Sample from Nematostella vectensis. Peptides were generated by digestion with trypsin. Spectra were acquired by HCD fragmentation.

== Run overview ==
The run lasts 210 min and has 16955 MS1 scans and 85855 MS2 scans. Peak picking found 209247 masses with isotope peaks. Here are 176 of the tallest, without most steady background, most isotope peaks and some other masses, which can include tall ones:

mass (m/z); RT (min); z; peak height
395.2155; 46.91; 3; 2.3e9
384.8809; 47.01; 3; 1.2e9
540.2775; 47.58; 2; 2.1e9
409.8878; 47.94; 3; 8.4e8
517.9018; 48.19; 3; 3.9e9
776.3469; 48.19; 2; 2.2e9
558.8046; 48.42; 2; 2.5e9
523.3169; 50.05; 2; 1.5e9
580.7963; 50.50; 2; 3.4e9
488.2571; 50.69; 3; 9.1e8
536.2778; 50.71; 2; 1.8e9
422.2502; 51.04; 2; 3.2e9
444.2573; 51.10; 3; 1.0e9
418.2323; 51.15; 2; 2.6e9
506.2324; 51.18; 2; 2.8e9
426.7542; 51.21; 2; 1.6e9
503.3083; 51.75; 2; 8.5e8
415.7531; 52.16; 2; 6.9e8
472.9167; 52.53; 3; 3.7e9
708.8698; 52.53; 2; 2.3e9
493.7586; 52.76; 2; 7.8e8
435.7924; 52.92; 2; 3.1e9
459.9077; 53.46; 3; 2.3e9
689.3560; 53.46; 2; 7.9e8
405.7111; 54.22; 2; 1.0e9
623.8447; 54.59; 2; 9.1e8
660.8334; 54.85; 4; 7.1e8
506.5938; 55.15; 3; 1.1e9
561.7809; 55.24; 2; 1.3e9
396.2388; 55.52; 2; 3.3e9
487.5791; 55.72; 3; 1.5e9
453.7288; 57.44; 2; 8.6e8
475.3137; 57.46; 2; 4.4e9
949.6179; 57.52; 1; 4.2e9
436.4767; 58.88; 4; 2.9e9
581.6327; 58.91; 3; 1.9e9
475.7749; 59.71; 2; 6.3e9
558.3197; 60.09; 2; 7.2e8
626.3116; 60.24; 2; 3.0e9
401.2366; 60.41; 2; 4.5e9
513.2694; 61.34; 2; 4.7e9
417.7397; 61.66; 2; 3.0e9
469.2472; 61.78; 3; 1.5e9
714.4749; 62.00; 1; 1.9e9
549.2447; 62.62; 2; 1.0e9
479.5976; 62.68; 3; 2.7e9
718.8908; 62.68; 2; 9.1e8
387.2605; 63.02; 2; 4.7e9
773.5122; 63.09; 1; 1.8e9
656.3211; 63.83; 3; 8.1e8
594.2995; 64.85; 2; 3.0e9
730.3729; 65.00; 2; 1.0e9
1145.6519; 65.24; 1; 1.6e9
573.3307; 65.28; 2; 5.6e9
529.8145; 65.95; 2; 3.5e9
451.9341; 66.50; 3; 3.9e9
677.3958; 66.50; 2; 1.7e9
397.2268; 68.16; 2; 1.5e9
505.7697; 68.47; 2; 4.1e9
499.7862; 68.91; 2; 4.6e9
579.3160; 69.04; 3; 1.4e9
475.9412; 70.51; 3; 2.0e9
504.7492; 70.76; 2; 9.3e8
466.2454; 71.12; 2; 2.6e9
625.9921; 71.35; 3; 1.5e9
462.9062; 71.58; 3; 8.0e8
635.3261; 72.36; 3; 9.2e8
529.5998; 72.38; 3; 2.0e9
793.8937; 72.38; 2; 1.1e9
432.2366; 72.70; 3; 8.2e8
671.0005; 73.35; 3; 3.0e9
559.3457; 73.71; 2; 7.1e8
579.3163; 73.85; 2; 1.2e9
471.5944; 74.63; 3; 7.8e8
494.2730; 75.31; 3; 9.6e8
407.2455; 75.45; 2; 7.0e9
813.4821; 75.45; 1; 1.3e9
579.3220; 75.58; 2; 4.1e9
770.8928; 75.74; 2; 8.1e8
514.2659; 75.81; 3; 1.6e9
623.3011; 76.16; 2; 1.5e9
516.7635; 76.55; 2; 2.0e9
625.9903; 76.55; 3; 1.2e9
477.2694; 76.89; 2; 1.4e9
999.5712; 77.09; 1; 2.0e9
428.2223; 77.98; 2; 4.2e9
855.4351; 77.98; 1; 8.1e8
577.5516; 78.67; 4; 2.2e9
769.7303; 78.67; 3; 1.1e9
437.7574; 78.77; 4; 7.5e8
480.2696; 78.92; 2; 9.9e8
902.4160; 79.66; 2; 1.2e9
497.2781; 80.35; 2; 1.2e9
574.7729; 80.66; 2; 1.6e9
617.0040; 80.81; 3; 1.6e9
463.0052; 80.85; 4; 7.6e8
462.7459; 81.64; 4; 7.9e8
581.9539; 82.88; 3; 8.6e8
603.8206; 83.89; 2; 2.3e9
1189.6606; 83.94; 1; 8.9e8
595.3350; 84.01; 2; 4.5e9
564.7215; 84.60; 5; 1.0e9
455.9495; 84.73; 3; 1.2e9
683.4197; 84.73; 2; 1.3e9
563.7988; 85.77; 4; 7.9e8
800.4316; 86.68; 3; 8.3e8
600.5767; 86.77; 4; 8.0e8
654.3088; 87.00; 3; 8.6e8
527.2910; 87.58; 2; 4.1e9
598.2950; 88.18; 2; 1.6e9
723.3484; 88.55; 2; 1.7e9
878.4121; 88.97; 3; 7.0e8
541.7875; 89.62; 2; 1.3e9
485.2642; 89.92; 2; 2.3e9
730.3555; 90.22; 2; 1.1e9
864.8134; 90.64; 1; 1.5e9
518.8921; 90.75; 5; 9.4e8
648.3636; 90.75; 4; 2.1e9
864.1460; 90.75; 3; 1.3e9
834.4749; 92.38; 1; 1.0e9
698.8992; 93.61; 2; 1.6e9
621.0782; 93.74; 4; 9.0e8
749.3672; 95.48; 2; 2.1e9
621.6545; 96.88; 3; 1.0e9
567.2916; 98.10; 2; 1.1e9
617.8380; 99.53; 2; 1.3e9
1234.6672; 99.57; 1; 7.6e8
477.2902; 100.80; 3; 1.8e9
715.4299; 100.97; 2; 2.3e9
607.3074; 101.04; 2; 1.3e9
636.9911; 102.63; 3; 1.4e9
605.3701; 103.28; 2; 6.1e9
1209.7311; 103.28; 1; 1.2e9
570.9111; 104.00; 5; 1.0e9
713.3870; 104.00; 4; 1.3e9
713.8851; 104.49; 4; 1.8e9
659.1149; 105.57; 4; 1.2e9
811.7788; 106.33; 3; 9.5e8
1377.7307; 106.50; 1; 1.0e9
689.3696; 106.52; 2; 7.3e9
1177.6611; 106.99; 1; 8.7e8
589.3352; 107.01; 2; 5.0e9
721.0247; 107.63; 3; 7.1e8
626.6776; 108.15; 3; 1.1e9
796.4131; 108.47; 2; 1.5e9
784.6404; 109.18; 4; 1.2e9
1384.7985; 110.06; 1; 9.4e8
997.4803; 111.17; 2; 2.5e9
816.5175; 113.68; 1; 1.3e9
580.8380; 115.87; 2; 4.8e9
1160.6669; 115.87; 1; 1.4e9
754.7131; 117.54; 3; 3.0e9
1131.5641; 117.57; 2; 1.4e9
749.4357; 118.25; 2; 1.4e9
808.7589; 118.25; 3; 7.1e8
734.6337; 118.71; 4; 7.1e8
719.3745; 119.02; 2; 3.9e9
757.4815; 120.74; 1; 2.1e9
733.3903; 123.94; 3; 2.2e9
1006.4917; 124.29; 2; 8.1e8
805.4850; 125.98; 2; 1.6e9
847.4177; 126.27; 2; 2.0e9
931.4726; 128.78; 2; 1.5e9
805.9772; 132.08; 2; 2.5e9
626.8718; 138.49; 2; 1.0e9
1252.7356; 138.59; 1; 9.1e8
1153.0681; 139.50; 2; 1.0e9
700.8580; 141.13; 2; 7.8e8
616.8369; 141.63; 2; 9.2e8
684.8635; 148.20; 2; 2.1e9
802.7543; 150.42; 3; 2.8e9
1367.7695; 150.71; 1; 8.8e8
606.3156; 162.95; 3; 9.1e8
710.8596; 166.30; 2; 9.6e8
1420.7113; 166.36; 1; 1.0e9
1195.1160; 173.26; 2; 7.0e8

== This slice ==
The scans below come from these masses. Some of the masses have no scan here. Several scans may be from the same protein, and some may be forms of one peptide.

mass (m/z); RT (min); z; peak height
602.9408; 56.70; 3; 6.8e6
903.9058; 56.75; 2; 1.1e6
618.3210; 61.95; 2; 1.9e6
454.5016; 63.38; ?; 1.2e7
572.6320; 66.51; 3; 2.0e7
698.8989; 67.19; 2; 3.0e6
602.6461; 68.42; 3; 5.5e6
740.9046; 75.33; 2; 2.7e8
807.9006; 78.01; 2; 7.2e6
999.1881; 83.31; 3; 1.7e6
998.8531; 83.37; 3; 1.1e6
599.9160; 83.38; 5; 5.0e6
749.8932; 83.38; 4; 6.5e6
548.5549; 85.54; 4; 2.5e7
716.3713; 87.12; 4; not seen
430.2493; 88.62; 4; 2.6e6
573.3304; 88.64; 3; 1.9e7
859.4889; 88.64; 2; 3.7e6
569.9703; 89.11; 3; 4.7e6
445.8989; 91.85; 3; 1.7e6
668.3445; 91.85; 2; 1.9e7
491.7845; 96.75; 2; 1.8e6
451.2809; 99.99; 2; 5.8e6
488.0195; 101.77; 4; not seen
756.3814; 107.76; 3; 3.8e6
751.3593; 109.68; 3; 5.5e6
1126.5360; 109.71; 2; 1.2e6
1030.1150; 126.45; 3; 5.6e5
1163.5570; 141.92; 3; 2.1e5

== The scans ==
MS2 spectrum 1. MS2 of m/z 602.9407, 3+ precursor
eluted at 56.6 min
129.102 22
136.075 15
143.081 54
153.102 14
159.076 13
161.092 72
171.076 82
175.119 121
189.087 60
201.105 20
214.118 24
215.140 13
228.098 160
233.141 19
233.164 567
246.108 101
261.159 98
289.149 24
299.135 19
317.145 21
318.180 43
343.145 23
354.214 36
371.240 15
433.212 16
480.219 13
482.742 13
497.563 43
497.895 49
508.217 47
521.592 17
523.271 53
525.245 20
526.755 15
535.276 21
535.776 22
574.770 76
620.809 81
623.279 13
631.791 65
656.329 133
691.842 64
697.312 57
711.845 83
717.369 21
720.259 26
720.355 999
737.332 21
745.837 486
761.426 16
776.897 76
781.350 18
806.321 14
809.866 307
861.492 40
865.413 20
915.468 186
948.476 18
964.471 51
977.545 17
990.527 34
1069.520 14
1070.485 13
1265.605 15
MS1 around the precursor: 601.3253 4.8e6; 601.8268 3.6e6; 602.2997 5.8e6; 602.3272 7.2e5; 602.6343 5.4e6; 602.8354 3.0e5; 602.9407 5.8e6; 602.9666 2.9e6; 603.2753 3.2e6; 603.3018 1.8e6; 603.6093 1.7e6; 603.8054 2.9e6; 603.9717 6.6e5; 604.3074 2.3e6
Peptide: STGAPMNPADEEEFRR
ID confidence: 99%
Source protein: DNA replication licensing factor MCM5 (NEMVEDRAFT_v1g238608, A7RIT1)
Labelled peaks:
  161.092 a2
  171.076 b2-H2O
  175.119 y1
  189.087 b2
  228.098 b3-H2O
  246.108 b3
  289.149 a4
  299.135 b4-H2O
  317.145 b4
  343.145 PMN internal
  433.212 y6++
  574.770 y9++
  623.279 y10-NH3++
  631.791 y10++
  697.312 y11++
  745.837 y12++
  781.350 y13++
  809.866 y14++
  865.413 y6

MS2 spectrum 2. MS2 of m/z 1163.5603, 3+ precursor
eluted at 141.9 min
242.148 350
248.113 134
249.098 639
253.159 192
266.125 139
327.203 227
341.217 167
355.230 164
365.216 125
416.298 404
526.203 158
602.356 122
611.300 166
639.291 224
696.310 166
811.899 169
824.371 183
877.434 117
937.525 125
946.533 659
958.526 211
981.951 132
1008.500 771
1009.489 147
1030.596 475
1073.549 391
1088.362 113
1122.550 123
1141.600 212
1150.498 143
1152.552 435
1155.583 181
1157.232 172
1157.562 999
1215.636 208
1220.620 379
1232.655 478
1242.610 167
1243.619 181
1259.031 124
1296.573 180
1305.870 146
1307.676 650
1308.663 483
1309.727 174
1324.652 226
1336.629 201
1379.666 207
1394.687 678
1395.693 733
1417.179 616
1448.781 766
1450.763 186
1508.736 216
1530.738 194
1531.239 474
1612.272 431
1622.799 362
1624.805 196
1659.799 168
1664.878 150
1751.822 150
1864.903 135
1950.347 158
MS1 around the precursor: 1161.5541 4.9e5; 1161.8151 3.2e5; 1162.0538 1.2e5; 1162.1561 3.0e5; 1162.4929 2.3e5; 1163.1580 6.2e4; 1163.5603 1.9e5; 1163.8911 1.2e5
Peptide: QHYNLGQYYLEVDLEDLSSFDENLADKLR at M+1
ID confidence: 60%
Other contenders: QHYNLGQ(+0.98)YYLEVDLEDLSSFDENLADKLR (prob. 20%); other (prob. 20%)
The extra dalton could be deamidation or an isotope peak.
Source protein: DNA replication licensing factor MCM5 (NEMVEDRAFT_v1g238608, A7RIT1)
Labelled peaks for the first candidate:
  248.113 b2-H2O
  249.098 b2-NH3
  266.125 b2
  416.298 y3
  526.203 b4-NH3
  602.356 y5
  639.291 b5-NH3
  696.310 b6-NH3
  811.899 y14++
  824.371 b7-NH3
  958.526 y8
  981.951 b16-H2O++
  1073.549 y9
  1150.498 b9-NH3
  1152.552 y20-NH3++
  1157.232 prec-H2O+++
  1157.562 prec-NH3+++
  1220.620 y10
  1242.610 y21++
  1307.676 y11
  1379.666 y23-NH3++
  1394.687 y12
  1395.693 y12 13C
  1508.736 b12
  1622.799 y14
  1751.822 y15
  1864.903 y16

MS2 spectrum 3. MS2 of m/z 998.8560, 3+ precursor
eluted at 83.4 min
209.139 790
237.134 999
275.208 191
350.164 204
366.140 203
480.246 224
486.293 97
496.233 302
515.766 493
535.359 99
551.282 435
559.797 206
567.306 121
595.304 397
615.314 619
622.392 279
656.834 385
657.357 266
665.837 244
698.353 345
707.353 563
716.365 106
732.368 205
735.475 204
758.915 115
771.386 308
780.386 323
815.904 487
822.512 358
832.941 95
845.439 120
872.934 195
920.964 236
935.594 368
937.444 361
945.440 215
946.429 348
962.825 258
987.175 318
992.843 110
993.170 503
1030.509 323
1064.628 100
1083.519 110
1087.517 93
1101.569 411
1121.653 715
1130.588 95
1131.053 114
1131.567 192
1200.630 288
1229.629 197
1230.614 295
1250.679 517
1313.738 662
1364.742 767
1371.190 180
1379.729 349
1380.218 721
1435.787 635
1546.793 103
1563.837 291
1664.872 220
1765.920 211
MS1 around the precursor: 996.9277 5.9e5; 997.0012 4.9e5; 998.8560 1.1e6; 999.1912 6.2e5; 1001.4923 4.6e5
Peptide: HVMQVHLNAAQTTQANEGELSLSFLKK
ID confidence: 99%
Source protein: DNA replication licensing factor MCM5 (NEMVEDRAFT_v1g238608, A7RIT1)
Labelled peaks:
  209.139 a2
  237.134 b2
  275.208 y2
  350.164 b3-H2O
  480.246 b8++
  496.233 b4
  515.766 b9++
  535.359 y4
  551.282 b10++
  567.306 a5
  595.304 b5
  615.314 b11++
  622.392 y5
  656.834 b12-H2O++
  665.837 b12++
  707.353 b13-H2O++
  716.365 b13++
  732.368 b6
  735.475 y6
  771.386 b14-H2O++
  780.386 b14++
  815.904 b15++
  822.512 y7
  832.941 y15++
  845.439 b7
  872.934 b16++
  935.594 y8
  937.444 b17++
  992.843 prec-H2O+++
  993.170 prec-NH3+++
  1030.509 b9
  1064.628 y9
  1101.569 b10
  1121.653 y10
  1200.630 y22++
  1229.629 b11
  1230.614 b23++
  1250.679 y11
  1364.742 y12
  1371.190 y25-NH3++
  1379.729 y25++
  1435.787 y13
  1546.793 y14-NH3
  1563.837 y14
  1664.872 y15
  1765.920 y16

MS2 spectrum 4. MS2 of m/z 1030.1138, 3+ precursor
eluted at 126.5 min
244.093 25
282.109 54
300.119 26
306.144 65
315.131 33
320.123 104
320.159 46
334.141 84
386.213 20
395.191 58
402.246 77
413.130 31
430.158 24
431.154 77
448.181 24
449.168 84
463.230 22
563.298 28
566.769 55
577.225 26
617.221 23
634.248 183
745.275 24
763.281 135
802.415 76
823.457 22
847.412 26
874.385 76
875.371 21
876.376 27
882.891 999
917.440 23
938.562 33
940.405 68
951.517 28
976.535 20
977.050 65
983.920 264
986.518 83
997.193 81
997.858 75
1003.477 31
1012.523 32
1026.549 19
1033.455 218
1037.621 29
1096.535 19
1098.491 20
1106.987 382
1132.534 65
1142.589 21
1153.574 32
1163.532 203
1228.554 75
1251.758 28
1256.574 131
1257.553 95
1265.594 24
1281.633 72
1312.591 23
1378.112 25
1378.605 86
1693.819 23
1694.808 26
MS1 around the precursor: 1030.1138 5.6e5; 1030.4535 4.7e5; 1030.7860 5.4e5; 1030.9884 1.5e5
Peptide: (+42.01)-SGFDQGEIFVSDPFGSEDQSDERDLNR
ID confidence: 99%
Source protein: DNA replication licensing factor MCM5 (NEMVEDRAFT_v1g238608, A7RIT1)
Labelled peaks:
  244.093 DQ internal
  282.109 SDP-H2O internal
  300.119 SDP internal
  306.144 a3
  315.131 QGE internal
  320.123 GFD internal
  334.141 b3
  402.246 y3
  430.158 DQGE internal
  431.154 b4-H2O
  448.181 GFDQ internal
  449.168 b4
  566.769 y9++
  577.225 b5
  617.221 b6-NH3
  634.248 b6
  745.275 b7-H2O
  763.281 b7
  802.415 y6
  874.385 y15-NH3++
  876.376 b8
  882.891 y15++
  917.440 y7
  940.405 y16++
  983.920 y17++
  1033.455 y18++
  1098.491 y19-NH3++
  1106.987 y19++
  1132.534 y9
  1163.532 y20++
  1256.574 y22++
  1378.112 y24++

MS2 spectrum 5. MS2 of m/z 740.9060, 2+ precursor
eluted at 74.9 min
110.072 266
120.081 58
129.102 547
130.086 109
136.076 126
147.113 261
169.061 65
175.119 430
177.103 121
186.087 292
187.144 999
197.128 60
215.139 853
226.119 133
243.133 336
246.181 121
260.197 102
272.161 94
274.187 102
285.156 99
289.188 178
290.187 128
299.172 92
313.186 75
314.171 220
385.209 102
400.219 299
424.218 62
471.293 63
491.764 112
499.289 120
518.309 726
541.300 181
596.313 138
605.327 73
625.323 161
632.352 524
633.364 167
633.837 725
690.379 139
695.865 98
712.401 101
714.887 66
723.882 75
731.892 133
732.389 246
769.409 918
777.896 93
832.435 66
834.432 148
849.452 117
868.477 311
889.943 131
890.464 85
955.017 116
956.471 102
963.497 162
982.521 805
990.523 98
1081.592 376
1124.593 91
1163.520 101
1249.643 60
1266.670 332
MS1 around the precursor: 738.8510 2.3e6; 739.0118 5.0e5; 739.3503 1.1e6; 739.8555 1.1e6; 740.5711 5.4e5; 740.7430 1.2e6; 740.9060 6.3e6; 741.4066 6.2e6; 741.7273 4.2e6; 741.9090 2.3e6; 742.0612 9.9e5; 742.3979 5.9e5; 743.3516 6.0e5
Peptide: none found

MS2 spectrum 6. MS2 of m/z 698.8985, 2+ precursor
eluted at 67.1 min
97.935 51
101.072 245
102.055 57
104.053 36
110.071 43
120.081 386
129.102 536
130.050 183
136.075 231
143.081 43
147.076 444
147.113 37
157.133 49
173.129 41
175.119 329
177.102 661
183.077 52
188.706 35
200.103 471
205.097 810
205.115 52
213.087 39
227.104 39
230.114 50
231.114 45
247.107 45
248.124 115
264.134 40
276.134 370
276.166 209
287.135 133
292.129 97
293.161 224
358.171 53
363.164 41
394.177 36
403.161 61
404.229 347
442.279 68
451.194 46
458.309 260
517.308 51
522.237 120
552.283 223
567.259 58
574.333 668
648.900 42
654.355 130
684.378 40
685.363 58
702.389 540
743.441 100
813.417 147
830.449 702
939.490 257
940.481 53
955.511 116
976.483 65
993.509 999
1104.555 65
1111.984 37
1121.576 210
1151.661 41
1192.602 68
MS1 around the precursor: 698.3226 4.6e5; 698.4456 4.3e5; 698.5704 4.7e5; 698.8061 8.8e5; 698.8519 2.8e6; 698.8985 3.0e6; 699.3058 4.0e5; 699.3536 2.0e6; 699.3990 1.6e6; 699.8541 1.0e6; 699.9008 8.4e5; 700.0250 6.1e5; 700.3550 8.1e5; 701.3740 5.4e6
Peptide: LATRPDVADVIAR
ID confidence: 90%
Source protein: DNA replication licensing factor MCM5 (NEMVEDRAFT_v1g238608, A7RIT1)
Labelled peaks:
  157.133 a2
  175.119 y1
  442.279 b4
  458.309 y4
  654.355 b6
  743.441 y7
  939.490 b9
  955.511 y9
Likely also present: GFAQYQQGIQTR, 2+, precursor 698.85. Ions: b2 205.097, b3 276.134, y2 276.166, y4 517.308, b5 567.259, y5 574.333, y6 702.389, y7 830.449, y8 993.509, y9 1121.576, y10 1192.602

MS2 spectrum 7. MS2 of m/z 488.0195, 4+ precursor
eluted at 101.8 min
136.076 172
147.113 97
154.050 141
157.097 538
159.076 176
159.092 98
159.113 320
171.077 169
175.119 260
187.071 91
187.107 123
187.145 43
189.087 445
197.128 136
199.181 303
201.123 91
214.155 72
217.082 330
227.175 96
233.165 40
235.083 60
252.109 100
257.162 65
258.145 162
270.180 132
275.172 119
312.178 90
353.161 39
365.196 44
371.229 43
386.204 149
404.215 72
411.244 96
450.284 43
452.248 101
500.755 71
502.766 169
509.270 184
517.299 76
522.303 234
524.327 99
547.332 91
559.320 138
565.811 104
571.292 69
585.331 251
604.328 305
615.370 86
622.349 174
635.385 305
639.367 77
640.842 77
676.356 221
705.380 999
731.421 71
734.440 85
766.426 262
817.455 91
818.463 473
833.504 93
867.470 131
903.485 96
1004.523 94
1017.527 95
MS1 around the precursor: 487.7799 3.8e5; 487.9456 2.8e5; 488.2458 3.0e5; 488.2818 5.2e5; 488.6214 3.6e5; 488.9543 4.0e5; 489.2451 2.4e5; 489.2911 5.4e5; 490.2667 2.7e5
Peptide: QLVSAVAYLHDLDIVHR
ID confidence: 99%
Source protein: non-specific serine/threonine protein kinase (NEMVEDRAFT_v1g106290, A7S6E0)
Labelled peaks:
  136.076 imm(Y)
  175.119 y1
  214.155 a2
  312.178 y2
  411.244 y3
  502.766 y8++
  524.327 y4
  559.320 y9++
  639.367 y5
  640.842 y10++
  676.356 y11++
  734.440 y6-H2O
  867.470 y7
  1004.523 y8

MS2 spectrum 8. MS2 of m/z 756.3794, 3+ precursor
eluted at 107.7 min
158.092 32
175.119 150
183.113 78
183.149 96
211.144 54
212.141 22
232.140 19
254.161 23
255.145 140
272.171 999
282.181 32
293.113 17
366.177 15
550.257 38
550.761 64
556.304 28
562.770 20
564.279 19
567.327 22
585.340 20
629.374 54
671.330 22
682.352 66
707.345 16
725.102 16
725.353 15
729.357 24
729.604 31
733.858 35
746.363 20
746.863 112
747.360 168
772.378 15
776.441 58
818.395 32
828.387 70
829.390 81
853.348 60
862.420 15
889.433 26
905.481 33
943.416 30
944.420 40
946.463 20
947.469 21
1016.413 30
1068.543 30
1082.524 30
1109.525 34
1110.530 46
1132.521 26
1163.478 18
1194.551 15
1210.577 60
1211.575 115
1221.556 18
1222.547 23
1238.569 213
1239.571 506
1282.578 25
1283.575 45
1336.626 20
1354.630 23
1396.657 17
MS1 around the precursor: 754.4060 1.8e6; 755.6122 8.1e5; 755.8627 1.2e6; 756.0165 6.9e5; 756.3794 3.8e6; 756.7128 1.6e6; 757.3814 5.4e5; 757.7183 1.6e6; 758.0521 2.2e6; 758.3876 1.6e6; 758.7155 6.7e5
Peptide: IEDEKQIEDVYEFGQVLGR
ID confidence: 90%
Source protein: non-specific serine/threonine protein kinase (NEMVEDRAFT_v1g106290, A7S6E0)
Labelled peaks:
  158.092 y1-NH3
  175.119 y1
  232.140 y2
  550.761 b9++
  629.374 y6
  725.353 b6-H2O
  776.441 y7
  818.395 y14-NH3++
  905.481 y8
  1068.543 y9

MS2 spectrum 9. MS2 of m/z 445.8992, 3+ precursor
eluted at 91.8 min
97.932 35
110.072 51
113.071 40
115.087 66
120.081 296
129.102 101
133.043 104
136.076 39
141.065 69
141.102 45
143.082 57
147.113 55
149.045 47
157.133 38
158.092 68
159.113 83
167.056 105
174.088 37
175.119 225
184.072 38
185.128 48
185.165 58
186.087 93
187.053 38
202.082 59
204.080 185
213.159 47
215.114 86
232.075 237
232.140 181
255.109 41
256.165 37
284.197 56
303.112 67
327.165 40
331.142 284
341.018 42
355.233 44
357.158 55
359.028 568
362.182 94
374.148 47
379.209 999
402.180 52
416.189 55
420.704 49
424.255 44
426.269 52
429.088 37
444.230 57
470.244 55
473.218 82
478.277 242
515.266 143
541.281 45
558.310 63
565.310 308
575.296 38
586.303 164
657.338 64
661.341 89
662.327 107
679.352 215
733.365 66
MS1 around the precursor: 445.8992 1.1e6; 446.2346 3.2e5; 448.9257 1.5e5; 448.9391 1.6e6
Peptide: C(+57.02)AVLAAANSVFGR
ID confidence: 99%
Source protein: DNA replication licensing factor MCM5 (NEMVEDRAFT_v1g238608, A7RIT1)
Labelled peaks:
  115.087 AA-CO internal
  120.081 imm(F)
  133.043 a1
  143.082 AA internal
  157.133 LA-CO internal
  158.092 y1-NH3
  174.088 NS-CO internal
  175.119 y1
  184.072 NS-H2O internal
  185.128 LA internal
  185.165 VL-CO internal
  186.087 AN internal
  202.082 NS internal
  204.080 a2
  213.159 VL internal
  215.114 y2-NH3
  232.075 b2
  232.140 y2
  256.165 LAA internal
  284.197 AVL internal
  331.142 b3
  355.233 AVLA internal
  362.182 y3-NH3
  379.209 y3
  444.230 b4
  478.277 y4
  515.266 b5
  558.310 a6
  565.310 y5
  586.303 b6
  657.338 b7
  661.341 y6-H2O
  662.327 y6-NH3
  679.352 y6
  733.365 y7-NH3

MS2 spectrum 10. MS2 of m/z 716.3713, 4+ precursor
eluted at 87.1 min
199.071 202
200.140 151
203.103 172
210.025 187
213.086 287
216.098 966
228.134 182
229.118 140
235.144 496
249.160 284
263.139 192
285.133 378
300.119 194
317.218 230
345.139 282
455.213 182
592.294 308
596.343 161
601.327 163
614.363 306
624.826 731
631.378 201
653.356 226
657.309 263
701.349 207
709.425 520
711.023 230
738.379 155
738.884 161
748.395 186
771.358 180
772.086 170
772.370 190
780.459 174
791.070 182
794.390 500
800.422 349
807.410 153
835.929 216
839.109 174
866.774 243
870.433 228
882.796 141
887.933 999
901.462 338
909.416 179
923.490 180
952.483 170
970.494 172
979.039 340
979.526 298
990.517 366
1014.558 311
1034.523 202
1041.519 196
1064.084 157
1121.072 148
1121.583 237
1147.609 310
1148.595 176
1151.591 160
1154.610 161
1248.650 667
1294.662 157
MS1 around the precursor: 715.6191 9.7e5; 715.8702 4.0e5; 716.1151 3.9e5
Peptide: SQETTADVAPIKGEALPDLEYAKDVAK at M+3
ID confidence: 90%
Source protein: BSD domain-containing protein (NEMVEDRAFT_v1g244186, A7SBU3)
Labelled peaks:
  199.071 b2-NH3
  200.140 y2-H2O
  216.098 b2
  317.218 y3
  345.139 b3
  455.213 PDLE internal
  596.343 PIKGEA internal
  624.826 y11++
  631.378 y6
  839.109 y24+++
  923.490 y8
  979.039 y18++
  1014.558 y19++
  1064.084 y20++
  1121.583 y21++
  1148.595 y22-NH3++
  1151.591 y10
  1248.650 y11

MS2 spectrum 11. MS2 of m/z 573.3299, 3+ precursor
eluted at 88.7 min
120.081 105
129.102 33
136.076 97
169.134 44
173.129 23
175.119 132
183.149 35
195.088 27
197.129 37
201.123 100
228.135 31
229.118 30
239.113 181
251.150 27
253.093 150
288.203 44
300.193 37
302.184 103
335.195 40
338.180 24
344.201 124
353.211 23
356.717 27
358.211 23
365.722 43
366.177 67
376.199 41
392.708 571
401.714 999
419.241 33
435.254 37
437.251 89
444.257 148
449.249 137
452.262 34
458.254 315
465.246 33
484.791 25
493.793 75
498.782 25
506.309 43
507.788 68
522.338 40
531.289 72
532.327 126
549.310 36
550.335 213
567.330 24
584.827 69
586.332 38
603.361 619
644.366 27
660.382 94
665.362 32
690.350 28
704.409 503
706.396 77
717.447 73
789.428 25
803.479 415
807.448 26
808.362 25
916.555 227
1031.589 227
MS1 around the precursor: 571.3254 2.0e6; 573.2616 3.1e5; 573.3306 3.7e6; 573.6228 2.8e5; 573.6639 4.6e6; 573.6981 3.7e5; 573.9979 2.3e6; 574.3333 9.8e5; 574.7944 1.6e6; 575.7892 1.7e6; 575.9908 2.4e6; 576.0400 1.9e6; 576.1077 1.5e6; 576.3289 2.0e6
Peptide: HTVVLHDLVTPIFAR
ID confidence: 75%
Other contenders: other (prob. 25%)
Labelled peaks:
  120.081 imm(F)
  173.129 TV-CO internal
  175.119 y1
  201.123 TV internal
  229.118 DL internal
  239.113 b2
  251.150 LH internal
  253.093 HD internal
  300.193 TVV internal
  302.184 y5++
  335.195 b6-H2O++
  338.180 b3
  344.201 b6++
  358.211 PIF internal
  366.177 LHD internal
  376.199 y3-NH3
  392.708 b7-H2O++
  401.714 b7++
  419.241 b4-H2O
  437.251 b4
  449.249 b8-H2O++
  458.254 b8++
  465.246 VLHD internal
  498.782 b9-H2O++
  506.309 y4
  507.788 b9++
  522.338 a5
  532.327 b5-H2O
  549.310 b10-H2O++
  550.335 b5
  567.330 prec-H2O+++
  584.827 y10++
  586.332 y5-NH3
  603.361 y5
  704.409 y6
  803.479 y7
  916.555 y8
  1031.589 y9

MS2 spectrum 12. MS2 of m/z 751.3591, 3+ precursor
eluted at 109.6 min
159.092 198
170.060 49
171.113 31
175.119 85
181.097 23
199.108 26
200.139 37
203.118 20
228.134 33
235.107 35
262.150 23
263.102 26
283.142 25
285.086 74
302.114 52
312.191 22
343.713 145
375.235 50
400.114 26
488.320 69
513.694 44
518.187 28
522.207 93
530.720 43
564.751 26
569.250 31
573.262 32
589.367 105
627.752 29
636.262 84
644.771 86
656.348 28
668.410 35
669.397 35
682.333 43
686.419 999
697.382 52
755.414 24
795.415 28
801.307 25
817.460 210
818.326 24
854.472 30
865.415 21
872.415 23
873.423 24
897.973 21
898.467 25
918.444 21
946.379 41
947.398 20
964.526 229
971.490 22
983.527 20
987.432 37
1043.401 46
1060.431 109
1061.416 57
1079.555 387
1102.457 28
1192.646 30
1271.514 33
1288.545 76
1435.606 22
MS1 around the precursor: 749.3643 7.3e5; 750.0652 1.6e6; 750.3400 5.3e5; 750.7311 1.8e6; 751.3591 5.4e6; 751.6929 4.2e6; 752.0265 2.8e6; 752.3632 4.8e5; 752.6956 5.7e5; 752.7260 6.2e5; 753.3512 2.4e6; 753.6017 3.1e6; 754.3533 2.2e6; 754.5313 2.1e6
Peptide: WDDTKGDQNIDFMPTILSR
ID confidence: 99%
Source protein: DNA replication licensing factor MCM5 (NEMVEDRAFT_v1g238608, A7RIT1)
Labelled peaks:
  159.092 imm(W)
  171.113 PT-CO internal
  175.119 y1
  181.097 PT-H2O internal
  199.108 PT internal
  200.139 NI-CO internal
  228.134 NI internal
  235.107 DF-CO internal
  262.150 y2
  263.102 DF internal
  302.114 b2
  312.191 PTI internal
  343.713 y6++
  375.235 y3
  488.320 y4
  518.187 b4
  522.207 b9-NH3++
  530.720 b9++
  589.367 y5
  636.262 b11-NH3++
  644.771 b11++
  668.410 y6-H2O
  669.397 y6-NH3
  686.419 y6
  801.307 b7-NH3
  817.460 y7
  818.326 b7
  946.379 b8
  964.526 y8
  1043.401 b9-NH3
  1060.431 b9
  1079.555 y9
  1192.646 y10
  1271.514 b11-NH3
  1288.545 b11
  1435.606 b12

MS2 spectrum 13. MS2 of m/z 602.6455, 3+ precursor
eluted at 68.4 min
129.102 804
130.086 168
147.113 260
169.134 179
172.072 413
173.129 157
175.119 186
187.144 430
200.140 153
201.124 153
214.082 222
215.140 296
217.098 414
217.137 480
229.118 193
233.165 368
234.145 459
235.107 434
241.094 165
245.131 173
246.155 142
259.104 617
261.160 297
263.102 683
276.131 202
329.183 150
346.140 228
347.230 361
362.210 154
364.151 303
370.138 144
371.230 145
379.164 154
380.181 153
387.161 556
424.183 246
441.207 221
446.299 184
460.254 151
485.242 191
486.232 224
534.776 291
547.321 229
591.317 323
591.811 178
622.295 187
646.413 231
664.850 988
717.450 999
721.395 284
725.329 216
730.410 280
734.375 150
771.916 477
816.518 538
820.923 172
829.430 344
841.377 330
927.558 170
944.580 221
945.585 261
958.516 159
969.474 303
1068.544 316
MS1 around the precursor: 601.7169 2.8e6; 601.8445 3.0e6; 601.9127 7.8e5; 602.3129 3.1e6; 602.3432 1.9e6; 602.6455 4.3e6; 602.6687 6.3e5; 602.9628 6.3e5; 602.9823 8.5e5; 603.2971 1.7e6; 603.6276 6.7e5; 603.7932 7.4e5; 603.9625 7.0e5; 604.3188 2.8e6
Peptide: FDTIFIVKDEHNQAK at M+1
ID confidence: 99%
Source protein: DNA replication licensing factor MCM5 (NEMVEDRAFT_v1g238608, A7RIT1)
Labelled peaks:
  129.102 y1-H2O
  130.086 y1-NH3
  147.113 y1
  200.140 y2-H2O
  201.124 y2-NH3
  235.107 a2
  263.102 b2
  329.183 y3-NH3
  346.140 b3-H2O
  362.210 TIF internal
  364.151 b3
  460.254 y4
  485.242 y8++
  534.776 y9++
  591.317 y10++
  664.850 y11++
  721.395 y12++
  771.916 y13++
  829.430 y14++
  841.377 y7
  969.474 y8
  1068.544 y9

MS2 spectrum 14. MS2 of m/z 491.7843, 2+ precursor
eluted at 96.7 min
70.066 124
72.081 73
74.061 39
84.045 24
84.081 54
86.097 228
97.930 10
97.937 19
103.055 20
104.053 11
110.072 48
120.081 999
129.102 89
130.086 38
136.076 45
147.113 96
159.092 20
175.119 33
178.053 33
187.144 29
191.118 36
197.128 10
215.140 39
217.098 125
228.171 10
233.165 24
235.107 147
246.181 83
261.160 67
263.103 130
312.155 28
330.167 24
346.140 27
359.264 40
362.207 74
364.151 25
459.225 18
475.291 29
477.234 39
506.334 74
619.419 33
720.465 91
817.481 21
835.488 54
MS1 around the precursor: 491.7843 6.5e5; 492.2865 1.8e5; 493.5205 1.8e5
Peptide: FDTIFIVK
ID confidence: 99%
Source protein: DNA replication licensing factor MCM5 (NEMVEDRAFT_v1g238608, A7RIT1)
Labelled peaks:
  72.081 imm(V)
  74.061 imm(T)
  84.081 imm(K-NH3)
  86.097 imm(L/I)
  120.081 imm(F)
  129.102 y1-H2O
  130.086 y1-NH3
  147.113 y1
  187.144 TI-CO internal
  197.128 TI-H2O internal
  215.140 TI internal
  228.171 y2-H2O
  233.165 IF-CO internal
  235.107 a2
  246.181 y2
  261.160 IF internal
  263.103 b2
  312.155 DTI-H2O internal
  330.167 DTI internal
  346.140 b3-H2O
  359.264 y3
  362.207 TIF internal
  364.151 b3
  459.225 b4-H2O
  475.291 TIFI internal
  477.234 b4
  506.334 y4
  619.419 y5
  720.465 y6
  817.481 y7-H2O
  835.488 y7

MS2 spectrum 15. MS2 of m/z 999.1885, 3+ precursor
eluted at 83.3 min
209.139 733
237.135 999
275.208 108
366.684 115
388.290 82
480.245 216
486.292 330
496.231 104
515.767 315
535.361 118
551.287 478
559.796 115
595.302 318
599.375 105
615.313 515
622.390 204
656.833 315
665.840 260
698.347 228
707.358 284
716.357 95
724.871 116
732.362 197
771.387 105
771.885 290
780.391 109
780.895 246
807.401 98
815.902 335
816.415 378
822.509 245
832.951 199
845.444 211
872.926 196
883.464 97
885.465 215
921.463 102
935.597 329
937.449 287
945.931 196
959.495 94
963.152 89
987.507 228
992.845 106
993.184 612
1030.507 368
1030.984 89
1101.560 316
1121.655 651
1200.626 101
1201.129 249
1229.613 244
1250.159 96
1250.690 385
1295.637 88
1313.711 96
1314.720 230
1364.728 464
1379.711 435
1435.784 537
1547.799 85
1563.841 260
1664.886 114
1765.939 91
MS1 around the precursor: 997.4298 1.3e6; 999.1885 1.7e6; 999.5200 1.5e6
Peptide: HVMQVHLNAAQTTQANEGELSLSFLKK at M+1
ID confidence: 99%
Source protein: DNA replication licensing factor MCM5 (NEMVEDRAFT_v1g238608, A7RIT1)
Labelled peaks:
  209.139 a2
  237.135 b2
  275.208 y2
  366.684 b6++
  388.290 y3
  480.245 b8++
  496.231 b4
  515.767 b9++
  535.361 y4
  551.287 b10++
  595.302 b5
  615.313 b11++
  622.390 y5
  656.833 b12-H2O++
  665.840 b12++
  707.358 b13-H2O++
  716.357 b13++
  732.362 b6
  771.387 b14-H2O++
  771.885 b14-NH3++
  780.391 b14++
  780.895 b14++ 13C
  807.401 b15-NH3++
  815.902 b15++
  822.509 y7
  832.951 y15++
  845.444 b7
  872.926 b16++
  883.464 y16++
  935.597 y8
  937.449 b17++
  959.495 b8
  992.845 prec-H2O+++
  993.184 prec-NH3+++
  1030.507 b9
  1101.560 b10
  1121.655 y10
  1200.626 y22++
  1201.129 y22++ 13C
  1229.613 b11
  1250.159 y23++
  1250.690 y11
  1295.637 b24-NH3++
  1364.728 y12
  1379.711 y25++
  1435.784 y13
  1563.841 y14
  1664.886 y15
  1765.939 y16

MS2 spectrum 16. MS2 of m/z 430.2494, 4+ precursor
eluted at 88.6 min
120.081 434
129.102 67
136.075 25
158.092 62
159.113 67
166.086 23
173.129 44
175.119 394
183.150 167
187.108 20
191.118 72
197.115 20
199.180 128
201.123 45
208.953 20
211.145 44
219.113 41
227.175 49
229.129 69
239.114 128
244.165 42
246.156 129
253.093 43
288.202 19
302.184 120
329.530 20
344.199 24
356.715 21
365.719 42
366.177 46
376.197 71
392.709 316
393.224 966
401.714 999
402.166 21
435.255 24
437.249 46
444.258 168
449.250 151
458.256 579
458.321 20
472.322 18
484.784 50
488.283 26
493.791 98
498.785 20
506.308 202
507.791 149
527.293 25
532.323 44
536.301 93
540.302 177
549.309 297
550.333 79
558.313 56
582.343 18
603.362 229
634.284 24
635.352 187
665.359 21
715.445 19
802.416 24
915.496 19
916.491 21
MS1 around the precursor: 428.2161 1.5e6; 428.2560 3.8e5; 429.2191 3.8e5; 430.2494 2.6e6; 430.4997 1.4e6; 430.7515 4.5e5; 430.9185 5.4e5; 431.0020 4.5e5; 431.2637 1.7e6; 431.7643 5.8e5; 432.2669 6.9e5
Peptide: HTVVLHDLVTPIFAR
ID confidence: 75%
Other contenders: other (prob. 25%)
Labelled peaks:
  120.081 imm(F)
  158.092 y1-NH3
  173.129 TV-CO internal
  175.119 y1
  183.150 PI-CO internal
  191.118 FA-CO internal
  197.115 y3++
  201.123 TV internal
  211.145 PI internal
  219.113 FA internal
  229.129 y2-NH3
  239.114 b2
  246.156 y2
  253.093 HD internal
  302.184 y5++
  344.199 b6++
  366.177 LHD internal
  376.197 y3-NH3
  392.709 b7-H2O++
  393.224 y3
  401.714 b7++
  437.249 b4
  449.250 b8-H2O++
  458.256 b8++
  498.785 b9-H2O++
  506.308 y4
  507.791 b9++
  532.323 b5-H2O
  549.309 b10-H2O++
  550.333 b5
  558.313 b10++
  603.362 y5
  802.416 b7
  915.496 b8

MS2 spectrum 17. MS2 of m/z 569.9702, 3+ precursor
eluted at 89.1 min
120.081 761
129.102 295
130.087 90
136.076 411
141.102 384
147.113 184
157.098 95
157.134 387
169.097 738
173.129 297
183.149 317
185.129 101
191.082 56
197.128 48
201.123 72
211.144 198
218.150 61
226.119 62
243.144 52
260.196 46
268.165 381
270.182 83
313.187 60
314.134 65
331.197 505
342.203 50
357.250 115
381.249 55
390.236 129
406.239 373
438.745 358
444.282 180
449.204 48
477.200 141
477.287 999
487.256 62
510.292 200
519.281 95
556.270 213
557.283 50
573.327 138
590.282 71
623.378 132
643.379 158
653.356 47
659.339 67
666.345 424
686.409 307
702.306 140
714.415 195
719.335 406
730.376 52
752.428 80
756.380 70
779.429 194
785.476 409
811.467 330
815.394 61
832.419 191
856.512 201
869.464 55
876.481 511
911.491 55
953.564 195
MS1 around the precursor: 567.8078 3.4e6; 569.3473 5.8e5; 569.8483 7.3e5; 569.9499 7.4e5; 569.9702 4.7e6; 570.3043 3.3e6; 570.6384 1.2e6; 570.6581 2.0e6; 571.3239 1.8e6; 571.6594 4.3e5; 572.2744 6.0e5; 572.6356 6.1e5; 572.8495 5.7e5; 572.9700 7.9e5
Peptide: KNPSEYLPLFETAAK
ID confidence: 99%
Source protein: DNA replication licensing factor MCM5 (NEMVEDRAFT_v1g238608, A7RIT1)
Labelled peaks:
  120.081 imm(F)
  129.102 y1-H2O
  130.087 y1-NH3
  136.076 imm(Y)
  147.113 y1
  201.123 y2-NH3
  218.150 y2
  226.119 b2-NH3
  243.144 b2
  314.134 PSE internal
  390.236 y4
  438.745 y8++
  449.204 FETA internal
  477.200 PSEY internal
  487.256 PLFE internal
  519.281 y5
  556.270 b5
  590.282 PSEYL internal
  659.339 PLFETA internal
  666.345 y6
  702.306 b6-NH3
  719.335 b6
  779.429 y7
  815.394 b7-NH3
  832.419 b7
  876.481 y8
Likely also present: VPVASVAAGFPAGQTPLK, 3+, precursor 570.66. Ions: b2 197.128, y2 260.196, y3 357.250, y6 643.379, y7 714.415, b9 752.428, y8 811.467

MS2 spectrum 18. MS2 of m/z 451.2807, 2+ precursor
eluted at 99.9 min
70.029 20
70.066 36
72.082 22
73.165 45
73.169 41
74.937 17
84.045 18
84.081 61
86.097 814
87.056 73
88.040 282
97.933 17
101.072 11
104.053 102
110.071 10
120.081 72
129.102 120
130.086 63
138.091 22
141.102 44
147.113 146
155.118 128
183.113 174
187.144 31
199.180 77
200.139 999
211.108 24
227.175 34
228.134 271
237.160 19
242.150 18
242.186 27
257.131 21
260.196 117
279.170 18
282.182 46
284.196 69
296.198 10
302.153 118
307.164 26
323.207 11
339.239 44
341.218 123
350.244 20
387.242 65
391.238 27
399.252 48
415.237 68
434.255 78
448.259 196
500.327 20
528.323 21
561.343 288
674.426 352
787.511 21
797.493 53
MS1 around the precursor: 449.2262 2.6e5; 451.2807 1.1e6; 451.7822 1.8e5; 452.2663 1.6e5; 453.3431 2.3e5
Peptide: NLLLGMLK
ID confidence: 99%
Source protein: non-specific serine/threonine protein kinase (NEMVEDRAFT_v1g106290, A7S6E0)
Labelled peaks:
  84.081 imm(K-NH3)
  86.097 imm(L/I)
  87.056 a1
  104.053 imm(M)
  129.102 y1-H2O
  130.086 y1-NH3
  147.113 y1
  199.180 LL-CO internal
  200.139 a2
  211.108 b2-NH3
  227.175 LL internal
  228.134 b2
  242.186 y2-H2O
  260.196 y2
  284.196 LLG internal
  302.153 LGM internal
  323.207 b3-H2O
  341.218 b3
  391.238 y3
  415.237 LLGM internal
  448.259 y4
  561.343 y5
  674.426 y6
  787.511 y7

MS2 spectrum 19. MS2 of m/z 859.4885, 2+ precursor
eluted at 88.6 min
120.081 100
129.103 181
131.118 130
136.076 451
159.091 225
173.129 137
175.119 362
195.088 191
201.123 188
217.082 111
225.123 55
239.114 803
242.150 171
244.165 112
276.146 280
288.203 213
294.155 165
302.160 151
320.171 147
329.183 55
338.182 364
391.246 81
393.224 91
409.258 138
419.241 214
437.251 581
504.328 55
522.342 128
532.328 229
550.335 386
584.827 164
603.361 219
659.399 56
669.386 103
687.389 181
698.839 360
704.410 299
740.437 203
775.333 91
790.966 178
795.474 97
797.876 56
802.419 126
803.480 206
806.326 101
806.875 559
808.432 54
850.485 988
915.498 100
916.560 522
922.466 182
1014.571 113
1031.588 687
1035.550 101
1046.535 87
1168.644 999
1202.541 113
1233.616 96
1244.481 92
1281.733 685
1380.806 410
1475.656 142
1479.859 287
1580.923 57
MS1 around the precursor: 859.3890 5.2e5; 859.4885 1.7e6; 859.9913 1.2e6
Peptide: HTVVLHDLVTPIFAR
ID confidence: 75%
Other contenders: other (prob. 25%)
Labelled peaks:
  120.081 imm(F)
  173.129 TV-CO internal
  175.119 y1
  201.123 TV internal
  239.114 b2
  320.171 b3-H2O
  338.182 b3
  393.224 y3
  409.258 a4
  419.241 b4-H2O
  437.251 b4
  522.342 a5
  532.328 b5-H2O
  550.335 b5
  584.827 y10++
  603.361 y5
  659.399 a6
  669.386 b6-H2O
  687.389 b6
  704.410 y6
  740.437 y13++
  790.966 y14++
  802.419 b7
  803.480 y7
  850.485 prec-H2O++
  915.498 b8
  916.560 y8
  1014.571 b9
  1031.588 y9
  1168.644 y10
  1281.733 y11
  1380.806 y12
  1479.859 y13
  1580.923 y14

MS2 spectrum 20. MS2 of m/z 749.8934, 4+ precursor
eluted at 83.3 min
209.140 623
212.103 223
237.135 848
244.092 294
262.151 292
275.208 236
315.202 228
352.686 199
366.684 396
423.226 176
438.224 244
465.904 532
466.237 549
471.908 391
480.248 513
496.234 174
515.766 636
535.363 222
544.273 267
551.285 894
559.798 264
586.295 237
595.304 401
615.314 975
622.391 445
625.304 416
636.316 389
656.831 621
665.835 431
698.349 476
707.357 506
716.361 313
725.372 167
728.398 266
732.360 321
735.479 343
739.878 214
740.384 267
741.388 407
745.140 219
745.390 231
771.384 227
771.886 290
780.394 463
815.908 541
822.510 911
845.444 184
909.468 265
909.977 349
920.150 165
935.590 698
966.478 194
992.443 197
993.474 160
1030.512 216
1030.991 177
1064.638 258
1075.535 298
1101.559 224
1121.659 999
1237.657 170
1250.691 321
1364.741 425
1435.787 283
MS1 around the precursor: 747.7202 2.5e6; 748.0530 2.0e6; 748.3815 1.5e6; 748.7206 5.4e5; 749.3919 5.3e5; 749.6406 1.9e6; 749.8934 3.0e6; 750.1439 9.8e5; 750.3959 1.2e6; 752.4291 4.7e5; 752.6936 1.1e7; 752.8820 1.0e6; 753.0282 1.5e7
Peptide: HVMQVHLNAAQTTQANEGELSLSFLKK at M+2
ID confidence: 99%
Source protein: DNA replication licensing factor MCM5 (NEMVEDRAFT_v1g238608, A7RIT1)
Labelled peaks:
  209.140 a2
  237.135 b2
  244.092 NE internal
  275.208 y2
  366.684 b6++
  423.226 b7++
  480.248 b8++
  496.234 b4
  515.766 b9++
  535.363 y4
  544.273 b15+++
  551.285 b10++
  595.304 b5
  615.314 b11++
  622.391 y5
  625.304 b17+++
  656.831 b12-H2O++
  665.835 b12++
  707.357 b13-H2O++
  716.361 b13++
  732.360 b6
  735.479 y6
  745.140 prec-NH3++++
  745.390 prec-NH3++++ 13C
  771.384 b14-H2O++
  771.886 b14-NH3++
  780.394 b14++
  815.908 b15++
  822.510 y7
  845.444 b7
  920.150 y25+++
  935.590 y8
  1064.638 y9
  1101.559 b10
  1121.659 y10
  1250.691 y11
  1364.741 y12
  1435.787 y13

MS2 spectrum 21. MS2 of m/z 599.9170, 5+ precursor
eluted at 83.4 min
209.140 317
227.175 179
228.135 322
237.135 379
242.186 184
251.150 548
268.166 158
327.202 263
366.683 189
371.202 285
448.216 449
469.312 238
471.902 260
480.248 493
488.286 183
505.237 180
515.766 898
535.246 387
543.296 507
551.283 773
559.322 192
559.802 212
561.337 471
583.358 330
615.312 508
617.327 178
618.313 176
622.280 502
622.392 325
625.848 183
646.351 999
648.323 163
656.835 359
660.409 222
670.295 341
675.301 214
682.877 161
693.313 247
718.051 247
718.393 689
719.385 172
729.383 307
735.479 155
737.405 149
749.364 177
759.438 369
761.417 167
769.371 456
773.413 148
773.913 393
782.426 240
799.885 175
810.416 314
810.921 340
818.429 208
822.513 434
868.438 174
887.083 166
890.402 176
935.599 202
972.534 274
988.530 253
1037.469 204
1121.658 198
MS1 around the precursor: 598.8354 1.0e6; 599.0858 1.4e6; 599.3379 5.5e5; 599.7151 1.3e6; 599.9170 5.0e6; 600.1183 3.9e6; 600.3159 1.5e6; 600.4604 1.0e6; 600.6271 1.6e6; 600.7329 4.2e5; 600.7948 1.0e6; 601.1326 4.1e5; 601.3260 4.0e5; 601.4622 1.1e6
Peptide: HVMQVHLNAAQTTQANEGELSLSFLKK at M+1
ID confidence: 98%
Source protein: DNA replication licensing factor MCM5 (NEMVEDRAFT_v1g238608, A7RIT1)
Labelled peaks:
  209.140 a2
  237.135 b2
  366.683 b6++
  480.248 b8++
  515.766 b9++
  551.283 b10++
  561.337 y10++
  615.312 b11++
  622.392 y5
  625.848 y11++
  656.835 b12-H2O++
  682.877 y12++
  718.393 y13++
  735.479 y6
  773.413 y14-H2O++
  773.913 y14-NH3++
  782.426 y14++
  822.513 y7
  935.599 y8
  1121.658 y10

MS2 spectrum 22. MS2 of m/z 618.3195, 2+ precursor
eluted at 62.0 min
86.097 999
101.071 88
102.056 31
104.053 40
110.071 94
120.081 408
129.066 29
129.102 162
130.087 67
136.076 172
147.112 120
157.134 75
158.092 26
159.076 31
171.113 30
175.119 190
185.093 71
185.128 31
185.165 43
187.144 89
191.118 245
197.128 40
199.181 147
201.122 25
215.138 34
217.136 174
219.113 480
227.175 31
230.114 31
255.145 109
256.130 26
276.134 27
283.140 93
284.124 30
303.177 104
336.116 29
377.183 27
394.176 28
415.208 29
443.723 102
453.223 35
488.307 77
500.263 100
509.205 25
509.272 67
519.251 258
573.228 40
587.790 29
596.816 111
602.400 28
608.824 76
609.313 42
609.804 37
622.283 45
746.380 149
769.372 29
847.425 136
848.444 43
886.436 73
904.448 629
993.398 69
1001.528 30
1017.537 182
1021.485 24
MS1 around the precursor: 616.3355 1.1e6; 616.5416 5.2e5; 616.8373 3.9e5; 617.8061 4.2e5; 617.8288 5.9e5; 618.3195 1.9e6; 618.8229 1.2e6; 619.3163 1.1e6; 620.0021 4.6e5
Peptide: FAIGTQVSEQR
ID confidence: 90%
Source protein: DNA replication licensing factor MCM5 (NEMVEDRAFT_v1g238608, A7RIT1)
Labelled peaks:
  86.097 imm(L/I)
  101.071 imm(Q)
  102.056 imm(E)
  120.081 imm(F)
  157.134 AI-CO internal
  158.092 y1-NH3
  159.076 GT internal
  171.113 IG internal
  175.119 y1
  185.128 AI internal
  191.118 a2
  219.113 b2
  230.114 TQ internal
  303.177 y2
  415.208 y7-H2O++
  443.723 y8-H2O++
  500.263 y9-H2O++
  509.272 y9++
  519.251 y4
  609.313 prec-H2O++
  609.804 prec-NH3++
  746.380 y6
  847.425 y7
  886.436 y8-H2O
  904.448 y8
  1017.537 y9

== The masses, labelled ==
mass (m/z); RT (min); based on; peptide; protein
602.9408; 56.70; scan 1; STGAPMNPADEEEFRR; DNA replication licensing factor MCM5 (A7RIT1)
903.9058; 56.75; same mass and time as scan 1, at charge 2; STGAPMNPADEEEFRR; DNA replication licensing factor MCM5 (A7RIT1)
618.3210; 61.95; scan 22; FAIGTQVSEQR; DNA replication licensing factor MCM5 (A7RIT1)
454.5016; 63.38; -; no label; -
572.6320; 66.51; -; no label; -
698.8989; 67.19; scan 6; LATRPDVADVIAR; DNA replication licensing factor MCM5 (A7RIT1)
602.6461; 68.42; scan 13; FDTIFIVKDEHNQAK at M+1; DNA replication licensing factor MCM5 (A7RIT1)
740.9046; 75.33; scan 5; no label; -
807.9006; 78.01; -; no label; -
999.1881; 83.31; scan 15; HVMQVHLNAAQTTQANEGELSLSFLKK at M+1; DNA replication licensing factor MCM5 (A7RIT1)
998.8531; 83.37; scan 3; HVMQVHLNAAQTTQANEGELSLSFLKK; DNA replication licensing factor MCM5 (A7RIT1)
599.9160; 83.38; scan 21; HVMQVHLNAAQTTQANEGELSLSFLKK at M+1; DNA replication licensing factor MCM5 (A7RIT1)
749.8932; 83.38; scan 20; HVMQVHLNAAQTTQANEGELSLSFLKK at M+2; DNA replication licensing factor MCM5 (A7RIT1)
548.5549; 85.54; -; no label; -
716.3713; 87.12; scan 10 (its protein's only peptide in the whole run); SQETTADVAPIKGEALPDLEYAKDVAK at M+3; BSD domain-containing protein (A7SBU3) (rests on one peptide)
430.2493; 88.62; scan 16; HTVVLHDLVTPIFAR (uncertain); -
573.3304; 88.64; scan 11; HTVVLHDLVTPIFAR (uncertain); -
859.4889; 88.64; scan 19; HTVVLHDLVTPIFAR (uncertain); -
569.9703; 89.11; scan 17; KNPSEYLPLFETAAK; DNA replication licensing factor MCM5 (A7RIT1)
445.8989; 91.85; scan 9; C(+57.02)AVLAAANSVFGR; DNA replication licensing factor MCM5 (A7RIT1)
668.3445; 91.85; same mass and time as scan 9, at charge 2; C(+57.02)AVLAAANSVFGR; DNA replication licensing factor MCM5 (A7RIT1)
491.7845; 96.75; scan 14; FDTIFIVK; DNA replication licensing factor MCM5 (A7RIT1)
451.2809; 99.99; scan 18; NLLLGMLK; non-specific serine/threonine protein kinase (A7S6E0)
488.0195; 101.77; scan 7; QLVSAVAYLHDLDIVHR; non-specific serine/threonine protein kinase (A7S6E0)
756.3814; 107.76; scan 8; IEDEKQIEDVYEFGQVLGR; non-specific serine/threonine protein kinase (A7S6E0)
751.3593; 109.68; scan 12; WDDTKGDQNIDFMPTILSR; DNA replication licensing factor MCM5 (A7RIT1)
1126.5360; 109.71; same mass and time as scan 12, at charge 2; WDDTKGDQNIDFMPTILSR; DNA replication licensing factor MCM5 (A7RIT1)
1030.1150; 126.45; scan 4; (+42.01)-SGFDQGEIFVSDPFGSEDQSDERDLNR; DNA replication licensing factor MCM5 (A7RIT1)
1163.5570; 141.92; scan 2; QHYNLGQYYLEVDLEDLSSFDENLADKLR at M+1 (uncertain); DNA replication licensing factor MCM5 (A7RIT1)

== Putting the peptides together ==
- Scans 1, 2, 3, 4, 6, 9, 12, 13, 14, 15, 17, 20, 21 and 22: 11 peptides of DNA replication licensing factor MCM5 (NEMVEDRAFT_v1g238608, A7RIT1). These scans cover residues 2-28, 57-100, 305-333, 478-524, 531-557 and 679-689 of its 730 residues.
- Scans 7, 8 and 18: 3 peptides of non-specific serine/threonine protein kinase (NEMVEDRAFT_v1g106290, A7S6E0). These scans cover residues 17-35, 132-148 and 264-271 of its 294 residues.